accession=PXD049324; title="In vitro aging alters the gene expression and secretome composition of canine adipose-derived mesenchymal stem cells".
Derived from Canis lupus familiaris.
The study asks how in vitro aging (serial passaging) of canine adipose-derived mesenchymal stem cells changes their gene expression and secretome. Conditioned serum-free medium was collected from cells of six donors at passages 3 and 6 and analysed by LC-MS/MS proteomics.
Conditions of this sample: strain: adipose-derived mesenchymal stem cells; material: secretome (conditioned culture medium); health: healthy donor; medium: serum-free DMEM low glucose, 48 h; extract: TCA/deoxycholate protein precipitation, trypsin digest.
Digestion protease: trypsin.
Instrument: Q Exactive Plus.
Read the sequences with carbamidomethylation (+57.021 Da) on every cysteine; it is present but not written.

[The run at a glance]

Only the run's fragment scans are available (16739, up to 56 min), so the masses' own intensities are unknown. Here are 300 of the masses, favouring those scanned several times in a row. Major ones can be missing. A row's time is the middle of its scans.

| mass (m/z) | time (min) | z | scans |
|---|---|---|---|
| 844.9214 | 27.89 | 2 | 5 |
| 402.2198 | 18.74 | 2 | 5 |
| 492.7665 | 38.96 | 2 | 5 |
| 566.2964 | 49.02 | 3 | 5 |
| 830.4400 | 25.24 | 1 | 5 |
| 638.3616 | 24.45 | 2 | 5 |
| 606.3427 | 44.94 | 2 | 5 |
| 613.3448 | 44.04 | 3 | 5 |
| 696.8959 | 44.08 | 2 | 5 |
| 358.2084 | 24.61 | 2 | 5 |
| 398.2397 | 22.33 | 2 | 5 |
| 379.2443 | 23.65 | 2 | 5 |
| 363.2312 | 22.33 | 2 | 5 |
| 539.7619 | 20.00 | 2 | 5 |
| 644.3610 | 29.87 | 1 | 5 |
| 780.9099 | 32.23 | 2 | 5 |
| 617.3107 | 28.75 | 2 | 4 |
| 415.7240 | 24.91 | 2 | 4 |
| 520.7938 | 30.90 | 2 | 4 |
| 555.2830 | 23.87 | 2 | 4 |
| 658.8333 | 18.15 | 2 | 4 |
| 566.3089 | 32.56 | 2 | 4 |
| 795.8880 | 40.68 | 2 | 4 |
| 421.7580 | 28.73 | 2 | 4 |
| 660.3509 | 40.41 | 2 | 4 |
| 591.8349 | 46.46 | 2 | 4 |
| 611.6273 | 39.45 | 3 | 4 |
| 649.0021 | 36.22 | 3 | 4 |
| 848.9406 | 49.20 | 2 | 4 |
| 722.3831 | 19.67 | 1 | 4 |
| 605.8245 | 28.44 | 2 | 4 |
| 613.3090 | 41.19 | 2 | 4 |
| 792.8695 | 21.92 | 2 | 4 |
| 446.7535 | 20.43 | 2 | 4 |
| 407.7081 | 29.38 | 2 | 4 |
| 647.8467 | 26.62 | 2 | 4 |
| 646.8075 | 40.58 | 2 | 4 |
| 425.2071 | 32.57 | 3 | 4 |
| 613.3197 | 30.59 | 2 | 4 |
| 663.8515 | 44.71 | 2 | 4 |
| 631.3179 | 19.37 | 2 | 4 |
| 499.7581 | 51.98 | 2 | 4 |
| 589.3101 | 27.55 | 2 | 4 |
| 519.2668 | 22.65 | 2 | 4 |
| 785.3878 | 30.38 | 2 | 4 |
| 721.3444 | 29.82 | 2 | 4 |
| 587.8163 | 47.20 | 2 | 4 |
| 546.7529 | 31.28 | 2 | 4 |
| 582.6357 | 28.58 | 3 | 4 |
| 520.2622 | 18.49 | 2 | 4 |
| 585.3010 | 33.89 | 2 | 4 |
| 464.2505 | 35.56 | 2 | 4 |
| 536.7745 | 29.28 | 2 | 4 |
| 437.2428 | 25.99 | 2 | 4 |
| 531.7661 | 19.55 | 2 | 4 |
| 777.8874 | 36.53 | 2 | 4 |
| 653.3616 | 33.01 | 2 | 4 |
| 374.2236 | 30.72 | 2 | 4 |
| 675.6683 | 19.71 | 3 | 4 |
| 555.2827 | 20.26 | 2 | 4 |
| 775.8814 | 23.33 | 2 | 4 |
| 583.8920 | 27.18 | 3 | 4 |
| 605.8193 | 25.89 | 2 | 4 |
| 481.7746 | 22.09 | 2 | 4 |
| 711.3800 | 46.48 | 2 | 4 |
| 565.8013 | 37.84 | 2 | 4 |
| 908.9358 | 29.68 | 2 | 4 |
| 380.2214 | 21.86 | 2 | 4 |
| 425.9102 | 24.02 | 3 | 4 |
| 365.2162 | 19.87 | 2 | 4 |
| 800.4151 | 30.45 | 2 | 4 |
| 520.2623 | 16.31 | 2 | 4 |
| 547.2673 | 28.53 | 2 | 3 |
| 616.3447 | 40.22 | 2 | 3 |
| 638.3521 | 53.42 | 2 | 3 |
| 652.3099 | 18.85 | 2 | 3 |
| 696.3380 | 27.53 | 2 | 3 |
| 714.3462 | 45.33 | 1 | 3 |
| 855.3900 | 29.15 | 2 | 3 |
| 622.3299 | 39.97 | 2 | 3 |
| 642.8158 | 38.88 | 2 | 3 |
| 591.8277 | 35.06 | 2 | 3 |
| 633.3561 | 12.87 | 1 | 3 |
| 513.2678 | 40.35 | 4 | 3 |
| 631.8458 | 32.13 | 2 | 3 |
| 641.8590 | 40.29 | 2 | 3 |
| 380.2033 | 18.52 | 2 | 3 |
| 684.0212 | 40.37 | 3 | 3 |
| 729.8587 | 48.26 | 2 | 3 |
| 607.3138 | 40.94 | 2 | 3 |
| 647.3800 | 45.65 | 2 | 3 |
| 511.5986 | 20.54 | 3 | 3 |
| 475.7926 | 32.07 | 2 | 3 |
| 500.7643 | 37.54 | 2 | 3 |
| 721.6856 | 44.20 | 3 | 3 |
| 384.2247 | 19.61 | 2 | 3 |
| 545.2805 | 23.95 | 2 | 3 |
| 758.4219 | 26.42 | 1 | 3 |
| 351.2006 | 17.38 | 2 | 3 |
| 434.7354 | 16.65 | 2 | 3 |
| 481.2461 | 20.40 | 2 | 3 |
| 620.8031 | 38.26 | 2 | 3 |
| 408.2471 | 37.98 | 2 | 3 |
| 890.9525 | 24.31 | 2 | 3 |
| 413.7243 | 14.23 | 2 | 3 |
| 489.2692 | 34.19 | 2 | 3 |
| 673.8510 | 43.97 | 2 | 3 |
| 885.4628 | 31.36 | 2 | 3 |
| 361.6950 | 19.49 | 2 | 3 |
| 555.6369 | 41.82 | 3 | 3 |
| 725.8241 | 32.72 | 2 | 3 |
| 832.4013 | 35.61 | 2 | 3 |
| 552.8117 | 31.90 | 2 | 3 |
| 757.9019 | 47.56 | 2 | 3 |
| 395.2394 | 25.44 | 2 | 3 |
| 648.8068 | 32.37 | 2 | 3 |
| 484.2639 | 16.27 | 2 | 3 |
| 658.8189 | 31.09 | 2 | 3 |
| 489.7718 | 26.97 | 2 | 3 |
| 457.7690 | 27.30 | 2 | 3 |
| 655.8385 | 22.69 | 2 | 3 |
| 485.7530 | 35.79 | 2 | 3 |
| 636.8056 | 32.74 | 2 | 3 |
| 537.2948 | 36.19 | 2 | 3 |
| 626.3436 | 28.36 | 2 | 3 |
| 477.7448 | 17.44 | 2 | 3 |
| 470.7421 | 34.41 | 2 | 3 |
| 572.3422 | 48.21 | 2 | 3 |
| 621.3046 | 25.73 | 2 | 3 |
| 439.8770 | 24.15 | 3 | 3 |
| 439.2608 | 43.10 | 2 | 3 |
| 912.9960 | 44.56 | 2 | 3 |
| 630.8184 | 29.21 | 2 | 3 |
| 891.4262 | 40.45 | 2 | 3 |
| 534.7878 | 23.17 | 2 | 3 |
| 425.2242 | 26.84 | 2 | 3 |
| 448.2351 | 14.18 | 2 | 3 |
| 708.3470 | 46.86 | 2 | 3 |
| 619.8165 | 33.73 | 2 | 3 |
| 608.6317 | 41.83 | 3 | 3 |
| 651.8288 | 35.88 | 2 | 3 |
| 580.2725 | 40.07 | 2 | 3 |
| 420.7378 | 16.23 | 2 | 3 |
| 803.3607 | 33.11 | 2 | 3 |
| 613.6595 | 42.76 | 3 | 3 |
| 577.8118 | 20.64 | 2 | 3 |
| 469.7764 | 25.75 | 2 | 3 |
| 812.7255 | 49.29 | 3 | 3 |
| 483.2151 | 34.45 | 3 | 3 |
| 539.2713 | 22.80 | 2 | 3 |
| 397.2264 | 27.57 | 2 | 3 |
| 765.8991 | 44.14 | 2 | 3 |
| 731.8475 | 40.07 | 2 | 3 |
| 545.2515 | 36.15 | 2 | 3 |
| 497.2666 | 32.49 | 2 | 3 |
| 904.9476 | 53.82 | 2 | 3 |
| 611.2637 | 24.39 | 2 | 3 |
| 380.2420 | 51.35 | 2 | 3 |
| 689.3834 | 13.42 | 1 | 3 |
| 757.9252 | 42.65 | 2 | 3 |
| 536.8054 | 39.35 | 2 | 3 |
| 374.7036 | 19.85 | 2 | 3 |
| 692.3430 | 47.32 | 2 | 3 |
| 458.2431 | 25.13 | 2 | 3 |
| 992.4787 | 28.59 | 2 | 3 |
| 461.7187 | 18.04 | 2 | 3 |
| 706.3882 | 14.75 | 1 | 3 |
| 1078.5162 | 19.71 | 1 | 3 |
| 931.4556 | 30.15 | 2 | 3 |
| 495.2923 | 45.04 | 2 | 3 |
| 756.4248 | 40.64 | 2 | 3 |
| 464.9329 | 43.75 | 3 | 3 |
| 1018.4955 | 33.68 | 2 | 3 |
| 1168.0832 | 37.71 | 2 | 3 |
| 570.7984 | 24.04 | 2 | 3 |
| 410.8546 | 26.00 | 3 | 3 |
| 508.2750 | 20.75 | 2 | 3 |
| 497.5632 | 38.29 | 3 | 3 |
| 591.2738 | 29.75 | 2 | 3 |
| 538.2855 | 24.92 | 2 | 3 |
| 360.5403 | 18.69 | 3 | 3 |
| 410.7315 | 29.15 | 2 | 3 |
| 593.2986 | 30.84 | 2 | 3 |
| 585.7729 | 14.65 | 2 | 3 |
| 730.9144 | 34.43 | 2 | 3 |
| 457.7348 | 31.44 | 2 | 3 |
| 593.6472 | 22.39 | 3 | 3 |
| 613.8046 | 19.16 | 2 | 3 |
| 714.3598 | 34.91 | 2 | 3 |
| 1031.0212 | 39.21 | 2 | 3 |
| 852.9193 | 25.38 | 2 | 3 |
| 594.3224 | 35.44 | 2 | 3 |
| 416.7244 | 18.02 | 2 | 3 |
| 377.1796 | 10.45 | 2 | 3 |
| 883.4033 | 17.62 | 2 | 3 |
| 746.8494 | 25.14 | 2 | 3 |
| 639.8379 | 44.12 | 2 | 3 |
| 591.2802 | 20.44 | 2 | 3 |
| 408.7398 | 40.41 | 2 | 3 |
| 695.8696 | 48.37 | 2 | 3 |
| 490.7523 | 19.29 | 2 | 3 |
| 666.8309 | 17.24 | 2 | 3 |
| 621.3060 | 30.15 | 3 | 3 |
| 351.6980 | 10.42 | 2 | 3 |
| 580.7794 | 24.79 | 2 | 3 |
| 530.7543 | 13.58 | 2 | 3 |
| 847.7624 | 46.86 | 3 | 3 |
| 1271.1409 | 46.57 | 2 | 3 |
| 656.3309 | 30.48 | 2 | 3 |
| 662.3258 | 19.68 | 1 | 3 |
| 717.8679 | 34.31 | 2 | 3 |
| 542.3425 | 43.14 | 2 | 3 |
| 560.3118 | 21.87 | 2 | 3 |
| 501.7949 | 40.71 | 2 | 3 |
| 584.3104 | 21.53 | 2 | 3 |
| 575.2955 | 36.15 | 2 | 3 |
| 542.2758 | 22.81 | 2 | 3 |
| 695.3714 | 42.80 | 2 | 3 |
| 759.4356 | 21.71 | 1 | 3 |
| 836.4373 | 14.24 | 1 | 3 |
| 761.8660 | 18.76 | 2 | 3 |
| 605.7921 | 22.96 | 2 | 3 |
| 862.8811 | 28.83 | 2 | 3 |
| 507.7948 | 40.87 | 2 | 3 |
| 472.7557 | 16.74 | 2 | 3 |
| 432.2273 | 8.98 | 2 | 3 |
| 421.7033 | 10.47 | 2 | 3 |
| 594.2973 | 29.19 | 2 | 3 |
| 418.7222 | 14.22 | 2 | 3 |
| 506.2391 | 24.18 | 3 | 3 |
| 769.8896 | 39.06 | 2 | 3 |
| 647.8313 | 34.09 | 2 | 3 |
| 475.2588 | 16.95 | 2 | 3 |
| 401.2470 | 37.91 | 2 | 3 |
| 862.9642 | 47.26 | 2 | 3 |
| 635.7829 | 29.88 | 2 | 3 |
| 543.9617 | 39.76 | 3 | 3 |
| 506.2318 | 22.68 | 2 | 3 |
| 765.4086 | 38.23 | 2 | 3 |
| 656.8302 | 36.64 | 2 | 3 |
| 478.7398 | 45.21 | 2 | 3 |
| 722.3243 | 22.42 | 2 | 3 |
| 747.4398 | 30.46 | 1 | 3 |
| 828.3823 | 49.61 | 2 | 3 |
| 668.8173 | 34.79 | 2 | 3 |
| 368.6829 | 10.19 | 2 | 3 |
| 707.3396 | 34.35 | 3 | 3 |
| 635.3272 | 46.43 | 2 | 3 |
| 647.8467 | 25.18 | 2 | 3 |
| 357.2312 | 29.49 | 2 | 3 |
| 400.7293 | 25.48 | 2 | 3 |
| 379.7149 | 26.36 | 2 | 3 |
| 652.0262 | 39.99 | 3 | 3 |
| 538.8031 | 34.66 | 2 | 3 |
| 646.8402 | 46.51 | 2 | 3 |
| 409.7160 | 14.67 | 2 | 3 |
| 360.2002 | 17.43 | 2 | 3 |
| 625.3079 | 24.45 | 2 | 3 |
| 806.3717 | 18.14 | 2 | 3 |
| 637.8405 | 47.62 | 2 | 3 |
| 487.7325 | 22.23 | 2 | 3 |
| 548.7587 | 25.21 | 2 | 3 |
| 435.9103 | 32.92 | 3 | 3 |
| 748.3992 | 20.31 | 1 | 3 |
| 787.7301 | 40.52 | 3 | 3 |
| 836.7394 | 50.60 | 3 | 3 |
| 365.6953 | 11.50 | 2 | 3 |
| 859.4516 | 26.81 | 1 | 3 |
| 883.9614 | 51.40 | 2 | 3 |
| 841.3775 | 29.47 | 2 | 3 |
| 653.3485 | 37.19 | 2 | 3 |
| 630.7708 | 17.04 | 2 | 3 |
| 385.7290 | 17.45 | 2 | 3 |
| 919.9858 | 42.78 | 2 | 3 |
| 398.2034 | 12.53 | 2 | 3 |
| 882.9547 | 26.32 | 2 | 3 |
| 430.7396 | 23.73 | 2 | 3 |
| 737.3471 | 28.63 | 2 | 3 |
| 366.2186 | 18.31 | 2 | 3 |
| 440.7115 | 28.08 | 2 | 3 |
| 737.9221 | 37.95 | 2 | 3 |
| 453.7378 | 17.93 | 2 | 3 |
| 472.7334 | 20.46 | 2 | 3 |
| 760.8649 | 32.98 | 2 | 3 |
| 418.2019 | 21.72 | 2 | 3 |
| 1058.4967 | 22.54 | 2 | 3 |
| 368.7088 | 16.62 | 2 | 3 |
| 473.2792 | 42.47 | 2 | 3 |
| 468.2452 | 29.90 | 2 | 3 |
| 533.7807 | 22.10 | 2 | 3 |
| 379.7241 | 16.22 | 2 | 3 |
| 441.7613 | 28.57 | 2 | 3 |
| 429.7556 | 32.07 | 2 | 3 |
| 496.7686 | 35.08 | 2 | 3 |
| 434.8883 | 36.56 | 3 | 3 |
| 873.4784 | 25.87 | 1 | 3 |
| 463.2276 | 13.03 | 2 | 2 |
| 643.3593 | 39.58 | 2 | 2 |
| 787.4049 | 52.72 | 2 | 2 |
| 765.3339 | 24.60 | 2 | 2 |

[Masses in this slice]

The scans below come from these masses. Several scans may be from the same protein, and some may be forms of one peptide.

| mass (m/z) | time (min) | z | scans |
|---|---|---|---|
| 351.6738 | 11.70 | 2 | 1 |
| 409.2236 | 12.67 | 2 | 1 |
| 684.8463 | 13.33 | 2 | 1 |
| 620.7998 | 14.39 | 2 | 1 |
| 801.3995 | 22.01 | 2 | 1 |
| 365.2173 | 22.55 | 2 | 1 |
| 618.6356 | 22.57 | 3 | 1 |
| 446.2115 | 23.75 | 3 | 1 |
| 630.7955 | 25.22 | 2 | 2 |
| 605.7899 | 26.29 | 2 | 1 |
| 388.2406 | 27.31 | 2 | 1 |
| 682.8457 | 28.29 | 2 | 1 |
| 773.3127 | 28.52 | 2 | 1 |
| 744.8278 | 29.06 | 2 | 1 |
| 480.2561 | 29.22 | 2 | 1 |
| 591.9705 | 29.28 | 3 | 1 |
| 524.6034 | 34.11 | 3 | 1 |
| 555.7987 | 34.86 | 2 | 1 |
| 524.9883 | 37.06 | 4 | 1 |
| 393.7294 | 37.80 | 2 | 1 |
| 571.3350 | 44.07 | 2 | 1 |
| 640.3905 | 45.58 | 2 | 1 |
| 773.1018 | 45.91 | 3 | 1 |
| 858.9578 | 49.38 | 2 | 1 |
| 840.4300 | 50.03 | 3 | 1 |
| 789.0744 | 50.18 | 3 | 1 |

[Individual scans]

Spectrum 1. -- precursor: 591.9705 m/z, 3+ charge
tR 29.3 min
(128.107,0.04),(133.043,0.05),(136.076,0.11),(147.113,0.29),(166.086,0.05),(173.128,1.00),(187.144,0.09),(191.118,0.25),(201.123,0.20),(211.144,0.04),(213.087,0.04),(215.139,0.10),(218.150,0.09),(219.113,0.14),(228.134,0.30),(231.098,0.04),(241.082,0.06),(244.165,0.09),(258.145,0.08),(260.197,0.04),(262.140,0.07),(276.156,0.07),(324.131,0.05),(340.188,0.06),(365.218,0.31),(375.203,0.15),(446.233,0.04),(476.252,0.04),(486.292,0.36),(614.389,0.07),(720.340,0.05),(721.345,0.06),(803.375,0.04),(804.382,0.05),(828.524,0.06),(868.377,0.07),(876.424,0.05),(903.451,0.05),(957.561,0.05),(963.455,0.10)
Candidate sequences:
1) SLEEDNQETLKPLEK selected as M+1: almost certain
From: Nestin (NES, A0A8C0T4N0)
What each peak is:
147.11  y1+ +K
276.16  y2+ +E
486.29  y4+ +PL
614.39  y5+ +K
828.52  y7+ +TL
957.56  y8+ +E
201.12  b2+ +SL
258.15  y2-H2O+
173.13  a2+
187.14  internal TL-CO
211.14  internal PL
213.09  internal ET-H2O
215.14  internal TL
231.10  internal ET
340.19  internal PLE

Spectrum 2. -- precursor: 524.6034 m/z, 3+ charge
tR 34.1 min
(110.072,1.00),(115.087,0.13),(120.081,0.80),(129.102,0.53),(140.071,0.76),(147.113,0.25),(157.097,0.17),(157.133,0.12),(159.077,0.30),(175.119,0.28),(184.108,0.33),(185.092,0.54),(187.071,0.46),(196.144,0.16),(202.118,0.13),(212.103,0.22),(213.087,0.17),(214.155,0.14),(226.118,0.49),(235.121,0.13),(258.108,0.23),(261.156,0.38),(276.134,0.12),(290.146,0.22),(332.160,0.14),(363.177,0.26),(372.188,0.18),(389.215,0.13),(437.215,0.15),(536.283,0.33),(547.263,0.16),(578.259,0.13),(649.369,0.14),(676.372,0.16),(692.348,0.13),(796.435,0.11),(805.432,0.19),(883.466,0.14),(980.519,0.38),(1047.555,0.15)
Candidate sequences:
1) QTPQHPSFLFQNK: almost certain
From: Galectin-3-binding protein (CANT1, A0A8C0RWJ2)
What each peak is:
147.11  y1+ +K
261.16  y2+ +N
389.22  y3+ +Q
536.28  y4+ +F
649.37  y5+ +L
796.44  y6+ +F
883.47  y7+ +S
980.52  y8+ +P
129.10  y1-H2O+
372.19  y3-NH3+
212.10  b2-H2O+
213.09  b2-NH3+
437.22  b4-H2O+
202.12  a2+
157.10  internal PS-CO
185.09  internal PS
226.12  internal PQ
235.12  internal HP
276.13  internal FQ
332.16  internal PSF
363.18  internal PQH
547.26  internal PQHPS
110.07  imm. H
120.08  imm. F

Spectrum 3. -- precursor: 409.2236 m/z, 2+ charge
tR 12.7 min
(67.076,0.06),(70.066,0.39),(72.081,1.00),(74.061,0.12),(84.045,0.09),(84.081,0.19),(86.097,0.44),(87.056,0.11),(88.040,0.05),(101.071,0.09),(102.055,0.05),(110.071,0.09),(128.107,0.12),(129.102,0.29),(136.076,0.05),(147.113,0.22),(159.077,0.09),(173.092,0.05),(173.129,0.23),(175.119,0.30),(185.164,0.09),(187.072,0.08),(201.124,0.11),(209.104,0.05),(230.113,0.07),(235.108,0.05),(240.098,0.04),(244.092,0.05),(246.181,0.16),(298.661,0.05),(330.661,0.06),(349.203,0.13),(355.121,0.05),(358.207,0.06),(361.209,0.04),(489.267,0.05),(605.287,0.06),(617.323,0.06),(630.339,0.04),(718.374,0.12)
Candidate sequences:
1) VTQQDVK: almost certain
From: a variant or close relative of Moesin (MSN, A0A8C0NFX2)
What each peak is:
147.11  y1+ +K
246.18  y2+ +V
361.21  y3+ +D
489.27  y4+ +Q
617.32  y5+ +Q
718.37  y6+ +T
201.12  b2+ +VT
129.10  y1-H2O+
173.13  a2+
72.08  imm. V
74.06  imm. T
84.05  imm. Q-NH3
84.08  imm. K-NH3
88.04  imm. D
101.07  imm. Q

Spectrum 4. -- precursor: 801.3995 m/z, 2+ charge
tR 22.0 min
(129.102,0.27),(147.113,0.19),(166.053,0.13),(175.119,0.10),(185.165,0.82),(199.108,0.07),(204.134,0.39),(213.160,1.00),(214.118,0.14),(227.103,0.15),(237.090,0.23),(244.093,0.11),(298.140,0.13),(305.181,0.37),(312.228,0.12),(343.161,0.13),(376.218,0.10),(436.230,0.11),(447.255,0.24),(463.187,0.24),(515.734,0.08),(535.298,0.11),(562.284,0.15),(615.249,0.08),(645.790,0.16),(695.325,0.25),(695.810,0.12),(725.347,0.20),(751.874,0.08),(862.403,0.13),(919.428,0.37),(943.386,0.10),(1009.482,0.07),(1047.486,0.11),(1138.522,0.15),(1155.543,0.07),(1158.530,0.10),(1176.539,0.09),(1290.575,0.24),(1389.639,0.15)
Candidate sequences:
1) VLVNEQGHYDAATGK: almost certain
From: C1q and TNF related 5 (C1QTNF5, A0A8C0T6Q9)
What each peak is:
147.11  y1+ +K
204.13  y2+ +G
305.18  y3+ +T
376.22  y4+ +A
447.26  y5+ +A
562.28  y6+ +D
725.35  y7+ +Y
862.40  y8+ +H
919.43  y9+ +G
1047.49  y10+ +Q
1176.54  y11+ +E
1290.58  y12+ +N
645.79  y12++
1389.64  y13+ +V
695.33  y13++
213.16  b2+ +VL
312.23  b3+ +V
1155.54  b10+
129.10  y1-H2O+
515.73  y10-NH3++
1138.52  b10-NH3+
185.17  a2+
214.12  internal VN
244.09  internal NE
343.16  internal VNE

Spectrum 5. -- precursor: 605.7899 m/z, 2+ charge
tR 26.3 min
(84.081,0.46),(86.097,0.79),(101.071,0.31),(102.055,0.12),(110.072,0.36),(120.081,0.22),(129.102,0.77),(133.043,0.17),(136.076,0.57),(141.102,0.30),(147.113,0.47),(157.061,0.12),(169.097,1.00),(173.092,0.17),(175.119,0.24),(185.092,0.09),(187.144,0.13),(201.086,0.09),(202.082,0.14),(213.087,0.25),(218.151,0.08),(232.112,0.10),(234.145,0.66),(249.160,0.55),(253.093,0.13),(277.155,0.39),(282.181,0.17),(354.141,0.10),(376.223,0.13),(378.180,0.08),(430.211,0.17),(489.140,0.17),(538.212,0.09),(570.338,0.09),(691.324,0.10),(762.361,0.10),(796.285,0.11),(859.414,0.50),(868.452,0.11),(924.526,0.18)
Candidate sequences: no peptide assigned

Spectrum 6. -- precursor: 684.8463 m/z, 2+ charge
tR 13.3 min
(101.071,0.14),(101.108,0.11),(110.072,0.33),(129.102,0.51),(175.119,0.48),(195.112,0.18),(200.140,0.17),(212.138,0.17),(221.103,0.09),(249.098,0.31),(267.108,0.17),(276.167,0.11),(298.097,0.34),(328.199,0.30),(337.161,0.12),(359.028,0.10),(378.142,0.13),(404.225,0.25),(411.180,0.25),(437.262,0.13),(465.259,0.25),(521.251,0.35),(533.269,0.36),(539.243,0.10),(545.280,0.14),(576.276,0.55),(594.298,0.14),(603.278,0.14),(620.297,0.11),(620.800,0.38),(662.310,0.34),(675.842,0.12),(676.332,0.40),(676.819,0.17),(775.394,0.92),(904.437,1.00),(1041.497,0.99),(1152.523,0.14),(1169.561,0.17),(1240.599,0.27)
Candidate sequences:
1) KAQHELEEQTR: almost certain
From: Moesin (MSN, A0A8C0NFX2)
What each peak is:
175.12  y1+ +R
276.17  y2+ +T
404.23  y3+ +Q
533.27  y4+ +E
662.31  y5+ +E
775.39  y6+ +L
904.44  y7+ +E
1041.50  y8+ +H
521.25  y8++
1169.56  y9+ +Q
1240.60  y10+ +A
620.80  y10++
200.14  b2+ +KA
328.20  b3+ +Q
465.26  b4+ +H
594.30  b5+ +E
1152.52  y9-NH3+
576.28  y9-H2O++
101.11  a1+
437.26  a4+
675.84  parent-H2O++
676.33  parent-NH3++
249.10  internal HE-H2O
267.11  internal HE
337.16  internal AQH
101.07  imm. Q
110.07  imm. H

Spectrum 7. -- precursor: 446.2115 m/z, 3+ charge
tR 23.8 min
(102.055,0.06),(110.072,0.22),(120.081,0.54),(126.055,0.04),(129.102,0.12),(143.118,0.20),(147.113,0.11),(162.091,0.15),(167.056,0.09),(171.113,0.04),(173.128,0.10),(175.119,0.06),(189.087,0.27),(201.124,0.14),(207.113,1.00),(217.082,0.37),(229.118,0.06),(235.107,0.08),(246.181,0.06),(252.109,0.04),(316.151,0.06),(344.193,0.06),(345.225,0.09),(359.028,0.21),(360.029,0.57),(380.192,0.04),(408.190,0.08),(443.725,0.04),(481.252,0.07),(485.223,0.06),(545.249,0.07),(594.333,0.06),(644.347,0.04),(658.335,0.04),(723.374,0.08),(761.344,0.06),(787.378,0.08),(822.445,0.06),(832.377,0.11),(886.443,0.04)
Candidate sequences:
1) SFSEVELHNM(+15.99)K: almost certain
From: Dystroglycan 1 (DAG1, Q9TSZ6)
What each peak is:
147.11  y1+ +K
408.19  y3+ +NM(+15.99)
545.25  y4+ +H
658.34  y5+ +L
787.38  y6+ +E
886.44  y7+ +V
443.73  y7++
235.11  b2+ +SF
129.10  y1-H2O+
344.19  y3-CH4SO+
481.25  y4-CH4SO+
594.33  y5-CH4SO+
723.37  y6-CH4SO+
822.45  y7-CH4SO+
207.11  a2+
189.09  internal SE-CO
201.12  internal EV-CO
217.08  internal SE
229.12  internal EV
252.11  internal HN
316.15  internal SEV
380.19  internal ELH
102.06  imm. E
110.07  imm. H
120.08  imm. F

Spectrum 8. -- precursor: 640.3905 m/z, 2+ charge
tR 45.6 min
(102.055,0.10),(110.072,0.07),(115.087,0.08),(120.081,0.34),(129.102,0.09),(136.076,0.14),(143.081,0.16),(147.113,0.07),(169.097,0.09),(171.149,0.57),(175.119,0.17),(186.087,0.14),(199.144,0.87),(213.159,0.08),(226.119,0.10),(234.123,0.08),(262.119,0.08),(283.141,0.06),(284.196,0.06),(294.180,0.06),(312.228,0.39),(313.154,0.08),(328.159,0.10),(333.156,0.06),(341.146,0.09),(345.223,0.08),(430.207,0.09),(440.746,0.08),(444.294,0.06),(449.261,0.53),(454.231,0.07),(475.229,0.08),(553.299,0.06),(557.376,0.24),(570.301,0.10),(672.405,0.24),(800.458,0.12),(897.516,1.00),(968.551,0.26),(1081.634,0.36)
Candidate sequences:
1) VVLAPQDLVVAR: almost certain
From: Inactive tyrosine-protein kinase 7 (PTK7, A0A8C0QD72)
What each peak is:
175.12  y1+ +R
345.22  y3+ +VA
444.29  y4+ +V
557.38  y5+ +L
672.41  y6+ +D
800.46  y7+ +Q
897.52  y8+ +P
449.26  y8++
968.55  y9+ +A
1081.63  y10+ +L
199.14  b2+ +VV
312.23  b3+ +L
440.75  y8-NH3++
171.15  a2+
169.10  internal AP
213.16  internal VL
226.12  internal PQ
284.20  internal VLA
341.15  internal PQD
454.23  internal PQDL
553.30  internal PQDLV

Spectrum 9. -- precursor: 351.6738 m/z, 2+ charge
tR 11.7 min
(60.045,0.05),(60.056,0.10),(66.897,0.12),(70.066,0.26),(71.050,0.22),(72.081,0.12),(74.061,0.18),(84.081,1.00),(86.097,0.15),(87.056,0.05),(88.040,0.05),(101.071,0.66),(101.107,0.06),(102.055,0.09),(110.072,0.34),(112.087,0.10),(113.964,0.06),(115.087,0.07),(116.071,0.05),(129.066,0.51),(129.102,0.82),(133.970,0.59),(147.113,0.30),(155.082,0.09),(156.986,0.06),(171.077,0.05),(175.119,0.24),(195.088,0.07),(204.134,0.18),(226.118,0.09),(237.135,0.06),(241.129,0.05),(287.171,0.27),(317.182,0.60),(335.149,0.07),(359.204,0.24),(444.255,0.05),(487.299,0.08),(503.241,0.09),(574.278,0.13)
Candidate sequences: not identified

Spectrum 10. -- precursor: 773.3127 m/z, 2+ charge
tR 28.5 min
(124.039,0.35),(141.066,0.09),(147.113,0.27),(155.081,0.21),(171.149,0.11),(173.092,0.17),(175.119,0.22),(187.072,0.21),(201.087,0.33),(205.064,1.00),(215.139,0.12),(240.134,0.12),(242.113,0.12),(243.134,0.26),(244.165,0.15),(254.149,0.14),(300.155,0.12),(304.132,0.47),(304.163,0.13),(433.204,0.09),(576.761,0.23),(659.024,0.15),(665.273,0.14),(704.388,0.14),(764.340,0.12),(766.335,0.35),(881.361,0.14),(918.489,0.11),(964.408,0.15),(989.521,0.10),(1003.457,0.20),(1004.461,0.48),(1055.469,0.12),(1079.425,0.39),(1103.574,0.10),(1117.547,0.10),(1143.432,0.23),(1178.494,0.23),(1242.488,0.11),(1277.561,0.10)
Candidate sequences:
1) GM(+15.99)VVDM(+15.99)DGFEEER: almost certain
From: Alanine--tRNA ligase (AARS1, A0A8P0TIT8)
What each peak is:
175.12  y1+ +R
304.16  y2+ +E
433.20  y3+ +E
766.34  y6+ +GFE
881.36  y7+ +D
1143.43  y9+ +DM(+15.99)
205.06  b2+ +GM(+15.99)
304.13  b3+ +V
665.27  b6+ +VDM(+15.99)
1242.49  b11+
964.41  y8-CH4SO+
1079.43  y9-CH4SO+
1178.49  y10-CH4SO+
1277.56  y11-CH4SO+
141.07  b2-CH4SO+
240.13  b3-CH4SO+

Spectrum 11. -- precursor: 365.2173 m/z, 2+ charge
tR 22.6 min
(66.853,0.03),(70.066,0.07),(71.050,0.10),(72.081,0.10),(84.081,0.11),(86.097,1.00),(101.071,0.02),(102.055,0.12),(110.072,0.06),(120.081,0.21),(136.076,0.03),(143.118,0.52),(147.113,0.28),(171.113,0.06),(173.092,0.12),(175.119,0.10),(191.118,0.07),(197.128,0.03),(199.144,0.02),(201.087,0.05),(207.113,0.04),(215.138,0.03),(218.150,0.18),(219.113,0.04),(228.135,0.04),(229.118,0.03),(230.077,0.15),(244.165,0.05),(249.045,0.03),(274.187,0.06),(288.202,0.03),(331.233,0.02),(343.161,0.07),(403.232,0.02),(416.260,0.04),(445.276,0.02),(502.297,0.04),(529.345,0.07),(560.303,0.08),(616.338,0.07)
Candidate sequences:
1) AVGDVLR: more likely than not
2) GLNNLAK: less likely
From: Protein Wnt (A0A8C0NZY7), if the peptide is right
What each peak is, taking the likeliest candidate:
175.12  y1+ +R
288.20  y2+ +L
502.30  y4+ +DV
171.11  b2+ +AV
228.14  b3+ +G
343.16  b4+ +D
143.12  a2+
72.08  imm. V
86.10  imm. L/I

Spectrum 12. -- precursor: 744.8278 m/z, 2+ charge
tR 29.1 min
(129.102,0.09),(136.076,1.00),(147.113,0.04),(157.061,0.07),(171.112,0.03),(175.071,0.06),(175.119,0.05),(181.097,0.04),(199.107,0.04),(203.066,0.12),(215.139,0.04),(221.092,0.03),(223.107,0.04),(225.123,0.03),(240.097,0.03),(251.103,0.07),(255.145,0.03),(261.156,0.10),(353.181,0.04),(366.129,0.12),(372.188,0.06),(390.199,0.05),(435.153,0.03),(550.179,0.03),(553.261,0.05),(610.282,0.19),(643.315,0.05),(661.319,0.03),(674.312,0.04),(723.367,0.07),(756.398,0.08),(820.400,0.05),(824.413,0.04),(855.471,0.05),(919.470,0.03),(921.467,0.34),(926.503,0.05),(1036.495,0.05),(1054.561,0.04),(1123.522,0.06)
Candidate sequences:
1) SDYSDPTIGYENK: almost certain
From: Galectin-3-binding protein (CANT1, A0A8C0RWJ2)
What each peak is:
147.11  y1+ +K
261.16  y2+ +N
390.20  y3+ +E
553.26  y4+ +Y
610.28  y5+ +G
723.37  y6+ +I
824.41  y7+ +T
921.47  y8+ +P
1036.50  y9+ +D
1123.52  y10+ +S
203.07  b2+ +SD
366.13  b3+ +Y
129.10  y1-H2O+
372.19  y3-H2O+
353.18  y6-H2O++
435.15  b4-H2O+
550.18  b5-H2O+
175.07  a2+
171.11  internal IG
181.10  internal PT-H2O
199.11  internal PT
215.14  internal TI
221.09  internal GY
223.11  internal YS-CO
251.10  internal YS
661.32  internal PTIGYE
136.08  imm. Y

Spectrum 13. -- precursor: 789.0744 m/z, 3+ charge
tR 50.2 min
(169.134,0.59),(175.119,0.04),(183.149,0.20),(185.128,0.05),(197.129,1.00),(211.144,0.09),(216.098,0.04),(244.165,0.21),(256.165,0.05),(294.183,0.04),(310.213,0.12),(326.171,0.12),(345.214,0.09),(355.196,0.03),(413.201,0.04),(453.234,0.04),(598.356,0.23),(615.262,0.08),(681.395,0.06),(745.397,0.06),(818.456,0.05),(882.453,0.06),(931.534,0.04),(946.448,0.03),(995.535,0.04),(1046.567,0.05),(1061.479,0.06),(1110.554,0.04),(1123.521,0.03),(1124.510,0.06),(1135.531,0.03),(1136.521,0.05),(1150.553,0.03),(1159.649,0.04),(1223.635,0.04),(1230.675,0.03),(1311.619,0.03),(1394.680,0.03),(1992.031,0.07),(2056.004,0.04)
Candidate sequences:
1) PVIPIDSSDFALDIHM(+15.99)PGVTPK: highly likely
From: Peptidylglycine alpha-amidating monooxygenase (PAM, A0A8C0N7U8)
What each peak is:
244.17  y2+ +PK
345.21  y3+ +T
598.36  y6+ +PGV
745.40  y7+ +M(+15.99)
882.45  y8+ +H
995.54  y9+ +I
1110.55  y10+ +D
1223.64  y11+ +L
2056.00  y19+
197.13  b2+ +PV
310.21  b3+ +I
681.40  y7-CH4SO+
818.46  y8-CH4SO+
931.53  y9-CH4SO+
1046.57  y10-CH4SO+
1159.65  y11-CH4SO+
169.13  a2+
183.15  internal IP-CO
185.13  internal AL
211.14  internal IP
326.17  internal PID
355.20  internal PGVT
413.20  internal PIDS
615.26  internal PIDSSD

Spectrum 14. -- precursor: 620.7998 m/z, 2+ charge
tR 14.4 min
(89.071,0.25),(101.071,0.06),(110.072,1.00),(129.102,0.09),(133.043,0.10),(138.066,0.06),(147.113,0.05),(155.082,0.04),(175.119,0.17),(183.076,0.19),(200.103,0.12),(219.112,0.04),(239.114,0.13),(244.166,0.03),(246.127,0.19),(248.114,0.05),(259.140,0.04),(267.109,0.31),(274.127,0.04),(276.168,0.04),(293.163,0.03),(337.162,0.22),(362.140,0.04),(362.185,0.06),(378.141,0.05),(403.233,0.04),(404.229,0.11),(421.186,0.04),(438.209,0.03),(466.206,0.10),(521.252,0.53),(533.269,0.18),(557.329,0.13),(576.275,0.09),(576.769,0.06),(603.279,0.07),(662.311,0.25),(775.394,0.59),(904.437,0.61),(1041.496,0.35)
Against scan 6, the neutral mass is about 128.09 Da lighter. The peaks in common include scan 6's y2+, y3+, y4+, y5+, y6+, y7+, y8+ and y8++. Moved by the same mass: that scan's b3+ to 200.10 (b2+ here), b4+ to 337.16 (b3+ here), b5+ to 466.21 (b4+ here).
Candidate sequences:
1) AQHELEEQTR: almost certain
From: Moesin (MSN, A0A8C0NFX2)
What each peak is:
175.12  y1+ +R
276.17  y2+ +T
404.23  y3+ +Q
533.27  y4+ +E
662.31  y5+ +E
775.39  y6+ +L
904.44  y7+ +E
1041.50  y8+ +H
521.25  y8++
200.10  b2+ +AQ
337.16  b3+ +H
466.21  b4+ +E
259.14  y2-NH3+
576.28  y9-H2O++
576.77  y9-NH3++
183.08  b2-NH3+
438.21  a4+
239.11  internal HE-CO
267.11  internal HE
101.07  imm. Q
110.07  imm. H

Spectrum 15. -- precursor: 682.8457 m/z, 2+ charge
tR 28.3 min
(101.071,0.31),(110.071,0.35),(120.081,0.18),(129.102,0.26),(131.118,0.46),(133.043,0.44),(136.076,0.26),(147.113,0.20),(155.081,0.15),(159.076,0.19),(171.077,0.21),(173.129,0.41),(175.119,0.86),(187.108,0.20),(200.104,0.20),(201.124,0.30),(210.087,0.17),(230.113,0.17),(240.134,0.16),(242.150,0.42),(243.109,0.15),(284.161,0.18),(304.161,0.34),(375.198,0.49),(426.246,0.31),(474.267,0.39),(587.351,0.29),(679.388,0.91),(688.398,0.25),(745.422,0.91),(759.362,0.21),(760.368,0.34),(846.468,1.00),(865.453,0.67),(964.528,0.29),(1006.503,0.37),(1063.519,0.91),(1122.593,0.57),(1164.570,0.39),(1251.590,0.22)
Candidate sequences:
1) LSTGCTGTLVAER: almost certain
From: Serine protease (PRSS23, A0A8P0TTA6)
What each peak is:
175.12  y1+ +R
304.16  y2+ +E
375.20  y3+ +A
474.27  y4+ +V
587.35  y5+ +L
688.40  y6+ +T
745.42  y7+ +G
846.47  y8+ +T
1006.50  y9+ +C
1063.52  y10+ +G
1164.57  y11+ +T
1251.59  y12+ +S
201.12  b2+ +LS
284.16  b3-H2O+
173.13  a2+
159.08  internal TG
133.04  imm. C(cam)

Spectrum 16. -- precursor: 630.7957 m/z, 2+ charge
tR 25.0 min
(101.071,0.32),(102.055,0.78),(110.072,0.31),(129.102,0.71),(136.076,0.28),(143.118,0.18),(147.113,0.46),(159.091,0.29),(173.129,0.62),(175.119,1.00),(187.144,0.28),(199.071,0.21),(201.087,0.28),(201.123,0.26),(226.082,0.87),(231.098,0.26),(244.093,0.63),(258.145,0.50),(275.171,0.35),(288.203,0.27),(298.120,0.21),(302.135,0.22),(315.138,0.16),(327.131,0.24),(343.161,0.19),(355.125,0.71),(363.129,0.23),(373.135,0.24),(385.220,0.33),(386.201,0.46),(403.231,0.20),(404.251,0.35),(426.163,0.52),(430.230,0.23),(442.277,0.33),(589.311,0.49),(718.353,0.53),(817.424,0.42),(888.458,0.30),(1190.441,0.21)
Candidate sequences:
1) ENEAVEWQQK: almost certain
From: Moesin (MSN, A0A8C0NFX2)
What each peak is:
147.11  y1+ +K
275.17  y2+ +Q
403.23  y3+ +Q
589.31  y4+ +W
718.35  y5+ +E
817.42  y6+ +V
888.46  y7+ +A
244.09  b2+ +EN
373.14  b3+ +E
129.10  y1-H2O+
258.15  y2-NH3+
385.22  y3-H2O+
386.20  y3-NH3+
226.08  b2-H2O+
355.13  b3-H2O+
426.16  b4-H2O+
102.06  a1+
201.09  internal EA
101.07  imm. Q
159.09  imm. W

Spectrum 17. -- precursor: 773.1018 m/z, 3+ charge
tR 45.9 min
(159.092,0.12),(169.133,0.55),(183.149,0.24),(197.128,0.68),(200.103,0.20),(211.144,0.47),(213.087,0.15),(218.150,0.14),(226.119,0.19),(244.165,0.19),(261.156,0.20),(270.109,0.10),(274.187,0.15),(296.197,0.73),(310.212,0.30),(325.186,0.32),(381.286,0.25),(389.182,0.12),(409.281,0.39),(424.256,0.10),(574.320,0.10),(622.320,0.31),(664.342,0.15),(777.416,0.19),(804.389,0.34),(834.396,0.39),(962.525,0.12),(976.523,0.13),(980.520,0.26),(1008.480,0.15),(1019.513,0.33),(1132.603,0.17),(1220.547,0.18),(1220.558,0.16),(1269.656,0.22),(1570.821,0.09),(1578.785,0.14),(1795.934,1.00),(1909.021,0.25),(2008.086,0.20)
Candidate sequences:
1) LPVVLPQSTLHLGKPDFGAEAK: almost certain
From: Serine protease (PRSS23, A0A8P0TTA6)
What each peak is:
218.15  y2+ +AK
622.32  y6+
834.40  y8+ +PD
1019.51  y10+ +GK
1132.60  y11+ +L
1269.66  y12+ +H
1570.82  y15+ +STL
1795.93  y17+ +PQ
1909.02  y18+ +L
2008.09  y19+ +V
211.14  b2+ +LP
310.21  b3+ +V
409.28  b4+ +V
183.15  a2+
381.29  a4+
169.13  internal PV-CO
197.13  internal PV
213.09  internal PD
226.12  internal PQ
296.20  internal PVV
664.34  internal PQSTLH

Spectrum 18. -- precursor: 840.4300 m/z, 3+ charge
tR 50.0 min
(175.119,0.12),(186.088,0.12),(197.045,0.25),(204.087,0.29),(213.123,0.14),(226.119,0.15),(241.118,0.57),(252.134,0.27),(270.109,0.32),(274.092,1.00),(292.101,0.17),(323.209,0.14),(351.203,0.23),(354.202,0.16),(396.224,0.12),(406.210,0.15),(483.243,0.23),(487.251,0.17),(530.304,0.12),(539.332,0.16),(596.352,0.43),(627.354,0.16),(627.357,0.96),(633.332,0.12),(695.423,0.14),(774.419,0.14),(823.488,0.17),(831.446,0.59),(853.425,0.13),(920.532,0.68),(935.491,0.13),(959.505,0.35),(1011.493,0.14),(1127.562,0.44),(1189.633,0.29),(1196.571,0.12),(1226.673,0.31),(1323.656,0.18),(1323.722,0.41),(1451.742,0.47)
Candidate sequences:
1) GQPGPVGPQGYTGPPGLQGFPGLQGR: highly likely
From: Collagen type IV alpha 2 chain (COL4A2, A0A8I3PJI8)
What each peak is:
175.12  y1+ +R
530.30  y5+
627.36  y6+ +P
774.42  y7+ +F
831.45  y8+ +G
959.51  y9+ +Q
1226.67  y12+ +PGL
1323.72  y13+ +P
186.09  b2+ +GQ
1196.57  b13+
252.13  internal PGP
351.20  internal PGPV
396.22  internal PGLQ

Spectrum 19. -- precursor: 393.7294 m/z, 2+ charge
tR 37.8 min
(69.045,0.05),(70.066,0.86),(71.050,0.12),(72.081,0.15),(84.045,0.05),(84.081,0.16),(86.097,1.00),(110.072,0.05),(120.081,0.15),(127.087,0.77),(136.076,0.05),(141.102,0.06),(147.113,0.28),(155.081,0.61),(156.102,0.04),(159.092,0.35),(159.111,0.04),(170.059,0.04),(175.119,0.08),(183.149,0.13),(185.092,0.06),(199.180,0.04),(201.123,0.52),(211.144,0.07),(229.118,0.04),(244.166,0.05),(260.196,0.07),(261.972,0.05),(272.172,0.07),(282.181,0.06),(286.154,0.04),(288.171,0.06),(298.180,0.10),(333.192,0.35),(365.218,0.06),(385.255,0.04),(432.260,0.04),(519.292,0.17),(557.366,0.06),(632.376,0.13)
Candidate sequences:
1) GPLSVWK: almost certain
From: Peptidylglycine alpha-amidating monooxygenase (PAM, A0A8C0N7U8)
What each peak is:
147.11  y1+ +K
333.19  y2+ +W
432.26  y3+ +V
519.29  y4+ +S
632.38  y5+ +L
365.22  y6++ +P
155.08  b2+ +GP
127.09  a2+
183.15  internal PL-CO
201.12  internal LS
211.14  internal PL
286.15  internal VW
70.07  imm. P
72.08  imm. V
84.08  imm. K-NH3
86.10  imm. L/I
159.09  imm. W

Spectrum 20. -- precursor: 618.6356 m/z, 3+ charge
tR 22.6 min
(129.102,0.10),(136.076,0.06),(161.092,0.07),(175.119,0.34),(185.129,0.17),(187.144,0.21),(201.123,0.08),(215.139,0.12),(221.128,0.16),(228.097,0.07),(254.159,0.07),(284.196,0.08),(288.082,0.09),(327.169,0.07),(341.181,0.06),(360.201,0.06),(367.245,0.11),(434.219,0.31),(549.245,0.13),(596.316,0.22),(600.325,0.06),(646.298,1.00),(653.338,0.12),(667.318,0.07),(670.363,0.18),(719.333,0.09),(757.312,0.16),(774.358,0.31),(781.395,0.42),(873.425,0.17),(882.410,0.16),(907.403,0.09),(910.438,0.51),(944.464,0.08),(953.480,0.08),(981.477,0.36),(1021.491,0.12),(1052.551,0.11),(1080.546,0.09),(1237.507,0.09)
Candidate sequences:
1) RPIGGDGQEAVQPDCVR: almost certain
From: Collagen type IV alpha 2 chain (COL4A2, A0A8I3PJI8)
What each peak is:
175.12  y1+ +R
434.22  y3+ +CV
549.25  y4+ +D
646.30  y5+ +P
774.36  y6+ +Q
873.43  y7+ +V
944.46  y8+ +A
254.16  b2+ +RP
367.25  b3+ +I
596.32  b6+ +GGD
653.34  b7+ +G
327.17  b7++
781.40  b8+ +Q
910.44  b9+ +E
981.48  b10+ +A
1080.55  b11+ +V
953.48  a10+
1052.55  a11+

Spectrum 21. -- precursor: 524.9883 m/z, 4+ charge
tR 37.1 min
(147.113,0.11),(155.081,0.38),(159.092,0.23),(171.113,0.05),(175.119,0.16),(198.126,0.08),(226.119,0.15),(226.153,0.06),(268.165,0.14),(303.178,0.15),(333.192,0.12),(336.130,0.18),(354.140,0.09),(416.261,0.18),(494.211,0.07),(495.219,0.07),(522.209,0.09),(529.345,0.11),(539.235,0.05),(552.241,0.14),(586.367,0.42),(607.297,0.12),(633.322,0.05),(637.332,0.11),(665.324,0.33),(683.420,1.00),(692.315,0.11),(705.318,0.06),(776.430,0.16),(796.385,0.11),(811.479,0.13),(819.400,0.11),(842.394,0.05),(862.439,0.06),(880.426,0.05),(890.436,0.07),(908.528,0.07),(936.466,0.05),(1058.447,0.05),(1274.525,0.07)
Candidate sequences:
1) ESHWIGLTDSEHENEWK: highly likely
From: Collectin-12 (COLEC12, A0A8C0NQQ6)
What each peak is:
147.11  y1+ +K
333.19  y2+ +W
705.32  y5+ +ENE
1058.45  y8+ +SEH
1274.53  y10+ +TD
354.14  b3+ +ESH
336.13  b3-H2O+
522.21  b4-H2O+
692.32  b6-H2O+
159.09  imm. W

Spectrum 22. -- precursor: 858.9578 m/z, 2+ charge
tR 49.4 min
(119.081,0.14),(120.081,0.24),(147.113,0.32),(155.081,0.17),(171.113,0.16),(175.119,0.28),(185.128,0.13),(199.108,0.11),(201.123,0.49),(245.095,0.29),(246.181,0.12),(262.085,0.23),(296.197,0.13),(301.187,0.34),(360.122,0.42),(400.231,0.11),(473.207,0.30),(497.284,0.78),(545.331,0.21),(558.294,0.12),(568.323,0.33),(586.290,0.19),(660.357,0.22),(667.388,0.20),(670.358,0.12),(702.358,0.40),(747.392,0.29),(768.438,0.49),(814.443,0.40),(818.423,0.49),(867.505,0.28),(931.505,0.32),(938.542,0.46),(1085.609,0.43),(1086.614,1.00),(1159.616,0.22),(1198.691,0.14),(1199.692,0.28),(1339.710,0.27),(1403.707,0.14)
Candidate sequences:
1) VTIPM(+15.99)DLIASN(+0.98)GELVK: highly likely
2) VTIP(+15.99)MDLIASN(+0.98)GELVK: less likely
From: Dystroglycan 1 (DAG1, Q9TSZ6)
What each peak is, taking the likeliest candidate:
147.11  y1+ +K
246.18  y2+ +V
545.33  y5+ +GEL
660.36  y6+ +N(+0.98)
747.39  y7+ +S
818.42  y8+ +A
931.51  y9+ +I
1159.62  y11+ +DL
1403.71  y13+ +PM(+15.99)
702.36  y13++
201.12  b2+ +VT
558.29  b5+ +IPM(+15.99)
1339.71  y13-CH4SO+
670.36  y13-CH4SO++
296.20  b3-H2O+
360.12  internal PM(+15.99)D
473.21  internal IPM(+15.99)D
586.29  internal PM(+15.99)DLI

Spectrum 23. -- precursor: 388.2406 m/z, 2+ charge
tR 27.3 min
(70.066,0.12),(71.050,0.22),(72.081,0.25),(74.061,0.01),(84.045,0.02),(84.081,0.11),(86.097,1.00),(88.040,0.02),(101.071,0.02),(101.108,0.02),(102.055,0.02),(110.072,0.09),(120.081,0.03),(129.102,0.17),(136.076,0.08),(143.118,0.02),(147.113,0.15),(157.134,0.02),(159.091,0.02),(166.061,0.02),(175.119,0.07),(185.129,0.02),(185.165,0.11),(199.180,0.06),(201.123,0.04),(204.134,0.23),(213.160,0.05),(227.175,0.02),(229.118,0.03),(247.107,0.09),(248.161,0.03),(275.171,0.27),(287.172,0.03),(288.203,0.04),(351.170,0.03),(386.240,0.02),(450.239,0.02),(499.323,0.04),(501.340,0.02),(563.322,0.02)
Candidate sequences:
1) VLLVGM(+15.99)K: almost certain
From: SUMO-activating enzyme subunit 1 (SAE1, A0A8P0P1Q8)
What each peak is:
147.11  y1+ +K
351.17  y3+ +GM(+15.99)
450.24  y4+ +V
563.32  y5+ +L
213.16  b2+ +VL
129.10  y1-H2O+
287.17  y3-CH4SO+
386.24  y4-CH4SO+
499.32  y5-CH4SO+
185.17  a2+
199.18  internal LL-CO
227.18  internal LL
72.08  imm. V
84.08  imm. K-NH3
86.10  imm. L/I
101.11  imm. K

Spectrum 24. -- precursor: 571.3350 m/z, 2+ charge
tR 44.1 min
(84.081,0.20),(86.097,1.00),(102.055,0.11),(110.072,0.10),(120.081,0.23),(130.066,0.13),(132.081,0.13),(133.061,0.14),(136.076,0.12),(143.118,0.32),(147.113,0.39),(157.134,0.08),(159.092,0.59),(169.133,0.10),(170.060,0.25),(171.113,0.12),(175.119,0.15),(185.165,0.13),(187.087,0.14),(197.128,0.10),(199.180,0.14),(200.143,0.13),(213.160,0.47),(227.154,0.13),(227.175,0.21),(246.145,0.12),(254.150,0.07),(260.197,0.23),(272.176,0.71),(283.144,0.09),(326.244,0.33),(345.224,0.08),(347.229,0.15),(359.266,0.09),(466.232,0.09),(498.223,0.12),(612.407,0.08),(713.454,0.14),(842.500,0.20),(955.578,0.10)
Candidate sequences:
1) WIETGPVVLK: almost certain
From: Inactive tyrosine-protein kinase 7 (PTK7, A0A8C0QD72)
What each peak is:
147.11  y1+ +K
260.20  y2+ +L
359.27  y3+ +V
612.41  y6+ +GPV
713.45  y7+ +T
842.50  y8+ +E
955.58  y9+ +I
272.18  a2+
169.13  internal PV-CO
185.17  internal VL-CO
197.13  internal PV
213.16  internal VL
254.15  internal GPV
84.08  imm. K-NH3
86.10  imm. L/I
102.06  imm. E
159.09  imm. W

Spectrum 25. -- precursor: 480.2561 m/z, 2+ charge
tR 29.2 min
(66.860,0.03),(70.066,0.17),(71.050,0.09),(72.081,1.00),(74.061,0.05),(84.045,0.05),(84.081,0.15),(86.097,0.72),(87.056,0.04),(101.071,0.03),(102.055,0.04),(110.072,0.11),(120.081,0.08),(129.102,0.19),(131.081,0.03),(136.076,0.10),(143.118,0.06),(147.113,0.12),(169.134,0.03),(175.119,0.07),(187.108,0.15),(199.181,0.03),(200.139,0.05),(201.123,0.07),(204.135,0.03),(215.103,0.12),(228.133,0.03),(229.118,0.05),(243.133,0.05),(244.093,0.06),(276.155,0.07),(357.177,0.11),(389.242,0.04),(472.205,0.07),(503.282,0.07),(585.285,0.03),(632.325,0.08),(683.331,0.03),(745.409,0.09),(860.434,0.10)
Candidate sequences:
1) VDIENIEK: almost certain
From: SUMO-activating enzyme subunit 1 (SAE1, A0A8P0P1Q8)
What each peak is:
147.11  y1+ +K
276.16  y2+ +E
389.24  y3+ +I
503.28  y4+ +N
632.33  y5+ +E
745.41  y6+ +I
860.43  y7+ +D
215.10  b2+ +VD
129.10  y1-H2O+
187.11  a2+
200.14  internal NI-CO
201.12  internal DI-CO
228.13  internal NI
229.12  internal DI
243.13  internal IE
244.09  internal EN
357.18  internal IEN
472.21  internal DIEN
72.08  imm. V
84.05  imm. E-H2O
84.08  imm. K-NH3
86.10  imm. L/I
87.06  imm. N
102.06  imm. E

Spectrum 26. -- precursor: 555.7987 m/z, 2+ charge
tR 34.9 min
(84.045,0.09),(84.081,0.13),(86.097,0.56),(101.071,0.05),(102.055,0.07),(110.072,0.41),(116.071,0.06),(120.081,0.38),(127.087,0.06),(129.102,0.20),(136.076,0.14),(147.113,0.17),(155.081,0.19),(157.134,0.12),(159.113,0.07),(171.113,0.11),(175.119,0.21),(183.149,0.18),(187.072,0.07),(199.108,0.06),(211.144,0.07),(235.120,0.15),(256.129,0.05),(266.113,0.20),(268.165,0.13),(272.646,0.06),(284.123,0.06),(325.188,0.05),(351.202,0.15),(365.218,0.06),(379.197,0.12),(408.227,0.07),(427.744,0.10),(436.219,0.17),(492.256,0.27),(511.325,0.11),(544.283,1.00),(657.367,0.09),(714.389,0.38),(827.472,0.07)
Candidate sequences:
1) EGPLGLPGASGR: almost certain
From: Collagen type IV alpha 2 chain (COL4A2, A0A8I3PJI8)
What each peak is:
175.12  y1+ +R
544.28  y6+
272.65  y6++
657.37  y7+ +L
714.39  y8+ +G
827.47  y9+ +L
187.07  b2+ +EG
284.12  b3+ +P
266.11  b3-H2O+
379.20  b4-H2O+
436.22  b5-H2O+
102.06  a1+
256.13  a3+
127.09  internal GP-CO
155.08  internal GP
171.11  internal LG
183.15  internal PL-CO
211.14  internal PL
268.17  internal GPL
325.19  internal GPLG
84.05  imm. E-H2O
86.10  imm. L/I

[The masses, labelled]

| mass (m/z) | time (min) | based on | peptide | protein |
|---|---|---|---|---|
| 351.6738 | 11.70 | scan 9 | unknown | - |
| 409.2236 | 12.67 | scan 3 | VTQQDVK | a variant or close relative of MSN |
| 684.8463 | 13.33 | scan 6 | KAQHELEEQTR | MSN |
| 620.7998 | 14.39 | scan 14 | AQHELEEQTR | MSN |
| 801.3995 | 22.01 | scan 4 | VLVNEQGHYDAATGK | C1QTNF5 |
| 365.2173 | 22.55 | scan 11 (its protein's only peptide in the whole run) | AVGDVLR (uncertain) | Protein Wnt (A0A8C0NZY7), if the peptide is right (rests on one peptide) |
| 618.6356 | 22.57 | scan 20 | RPIGGDGQEAVQPDCVR | COL4A2 |
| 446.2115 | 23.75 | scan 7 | SFSEVELHNM(+15.99)K | DAG1 |
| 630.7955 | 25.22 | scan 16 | ENEAVEWQQK | MSN |
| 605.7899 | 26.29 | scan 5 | unknown | - |
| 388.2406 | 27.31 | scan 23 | VLLVGM(+15.99)K | SAE1 |
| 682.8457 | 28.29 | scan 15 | LSTGCTGTLVAER | PRSS23 |
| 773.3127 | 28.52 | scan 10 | GM(+15.99)VVDM(+15.99)DGFEEER | AARS1 |
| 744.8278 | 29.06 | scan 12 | SDYSDPTIGYENK | CANT1 |
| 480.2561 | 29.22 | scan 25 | VDIENIEK | SAE1 |
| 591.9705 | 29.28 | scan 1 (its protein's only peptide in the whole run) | SLEEDNQETLKPLEK selected as M+1 | NES (rests on one peptide) |
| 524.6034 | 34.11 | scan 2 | QTPQHPSFLFQNK | CANT1 |
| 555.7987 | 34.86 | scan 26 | EGPLGLPGASGR | COL4A2 |
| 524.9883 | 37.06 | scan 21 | ESHWIGLTDSEHENEWK | COLEC12 |
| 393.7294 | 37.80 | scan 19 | GPLSVWK | PAM |
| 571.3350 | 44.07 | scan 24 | WIETGPVVLK | PTK7 |
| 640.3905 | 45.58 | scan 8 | VVLAPQDLVVAR | PTK7 |
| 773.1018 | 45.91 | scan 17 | LPVVLPQSTLHLGKPDFGAEAK | PRSS23 |
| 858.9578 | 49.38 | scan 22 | VTIPM(+15.99)DLIASN(+0.98)GELVK (site uncertain) | DAG1 |
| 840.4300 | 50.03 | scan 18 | GQPGPVGPQGYTGPPGLQGFPGLQGR | COL4A2 |
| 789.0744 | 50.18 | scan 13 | PVIPIDSSDFALDIHM(+15.99)PGVTPK | PAM |

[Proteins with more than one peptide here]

- Scans 2 and 12: 2 peptides of Galectin-3-binding protein (CANT1, A0A8C0RWJ2). These scans cover residues 813-825 and 860-872 of its 936 residues.
- Scans 3, 6, 14 and 16: 4 peptides of Moesin (MSN, A0A8C0NFX2) or of its close relatives.
- Scans 7 and 22: 2 peptides of Dystroglycan 1 (DAG1, Q9TSZ6). These scans cover residues 77-92 and 213-223 of its 892 residues.
- Scans 8 and 24: 2 peptides of Inactive tyrosine-protein kinase 7 (PTK7, A0A8C0QD72). These scans cover residues 123-132 and 227-238 of its 1070 residues.
- Scans 13 and 19: 2 peptides of Peptidylglycine alpha-amidating monooxygenase (PAM, A0A8C0N7U8). These scans cover residues 29-35 and 54-75 of its 1007 residues.
- Scans 15 and 17: 2 peptides of Serine protease (PRSS23, A0A8P0TTA6). These scans cover residues 73-94 and 187-199 of its 414 residues.
- Scans 18, 20 and 26: 3 peptides of Collagen type IV alpha 2 chain (COL4A2, A0A8I3PJI8). These scans cover residues 417-442, 1023-1039 and 1206-1217 of its 2068 residues.
- Scans 23 and 25: 2 peptides of SUMO-activating enzyme subunit 1 (SAE1, A0A8P0P1Q8). These scans cover residues 60-66 and 131-138 of its 367 residues.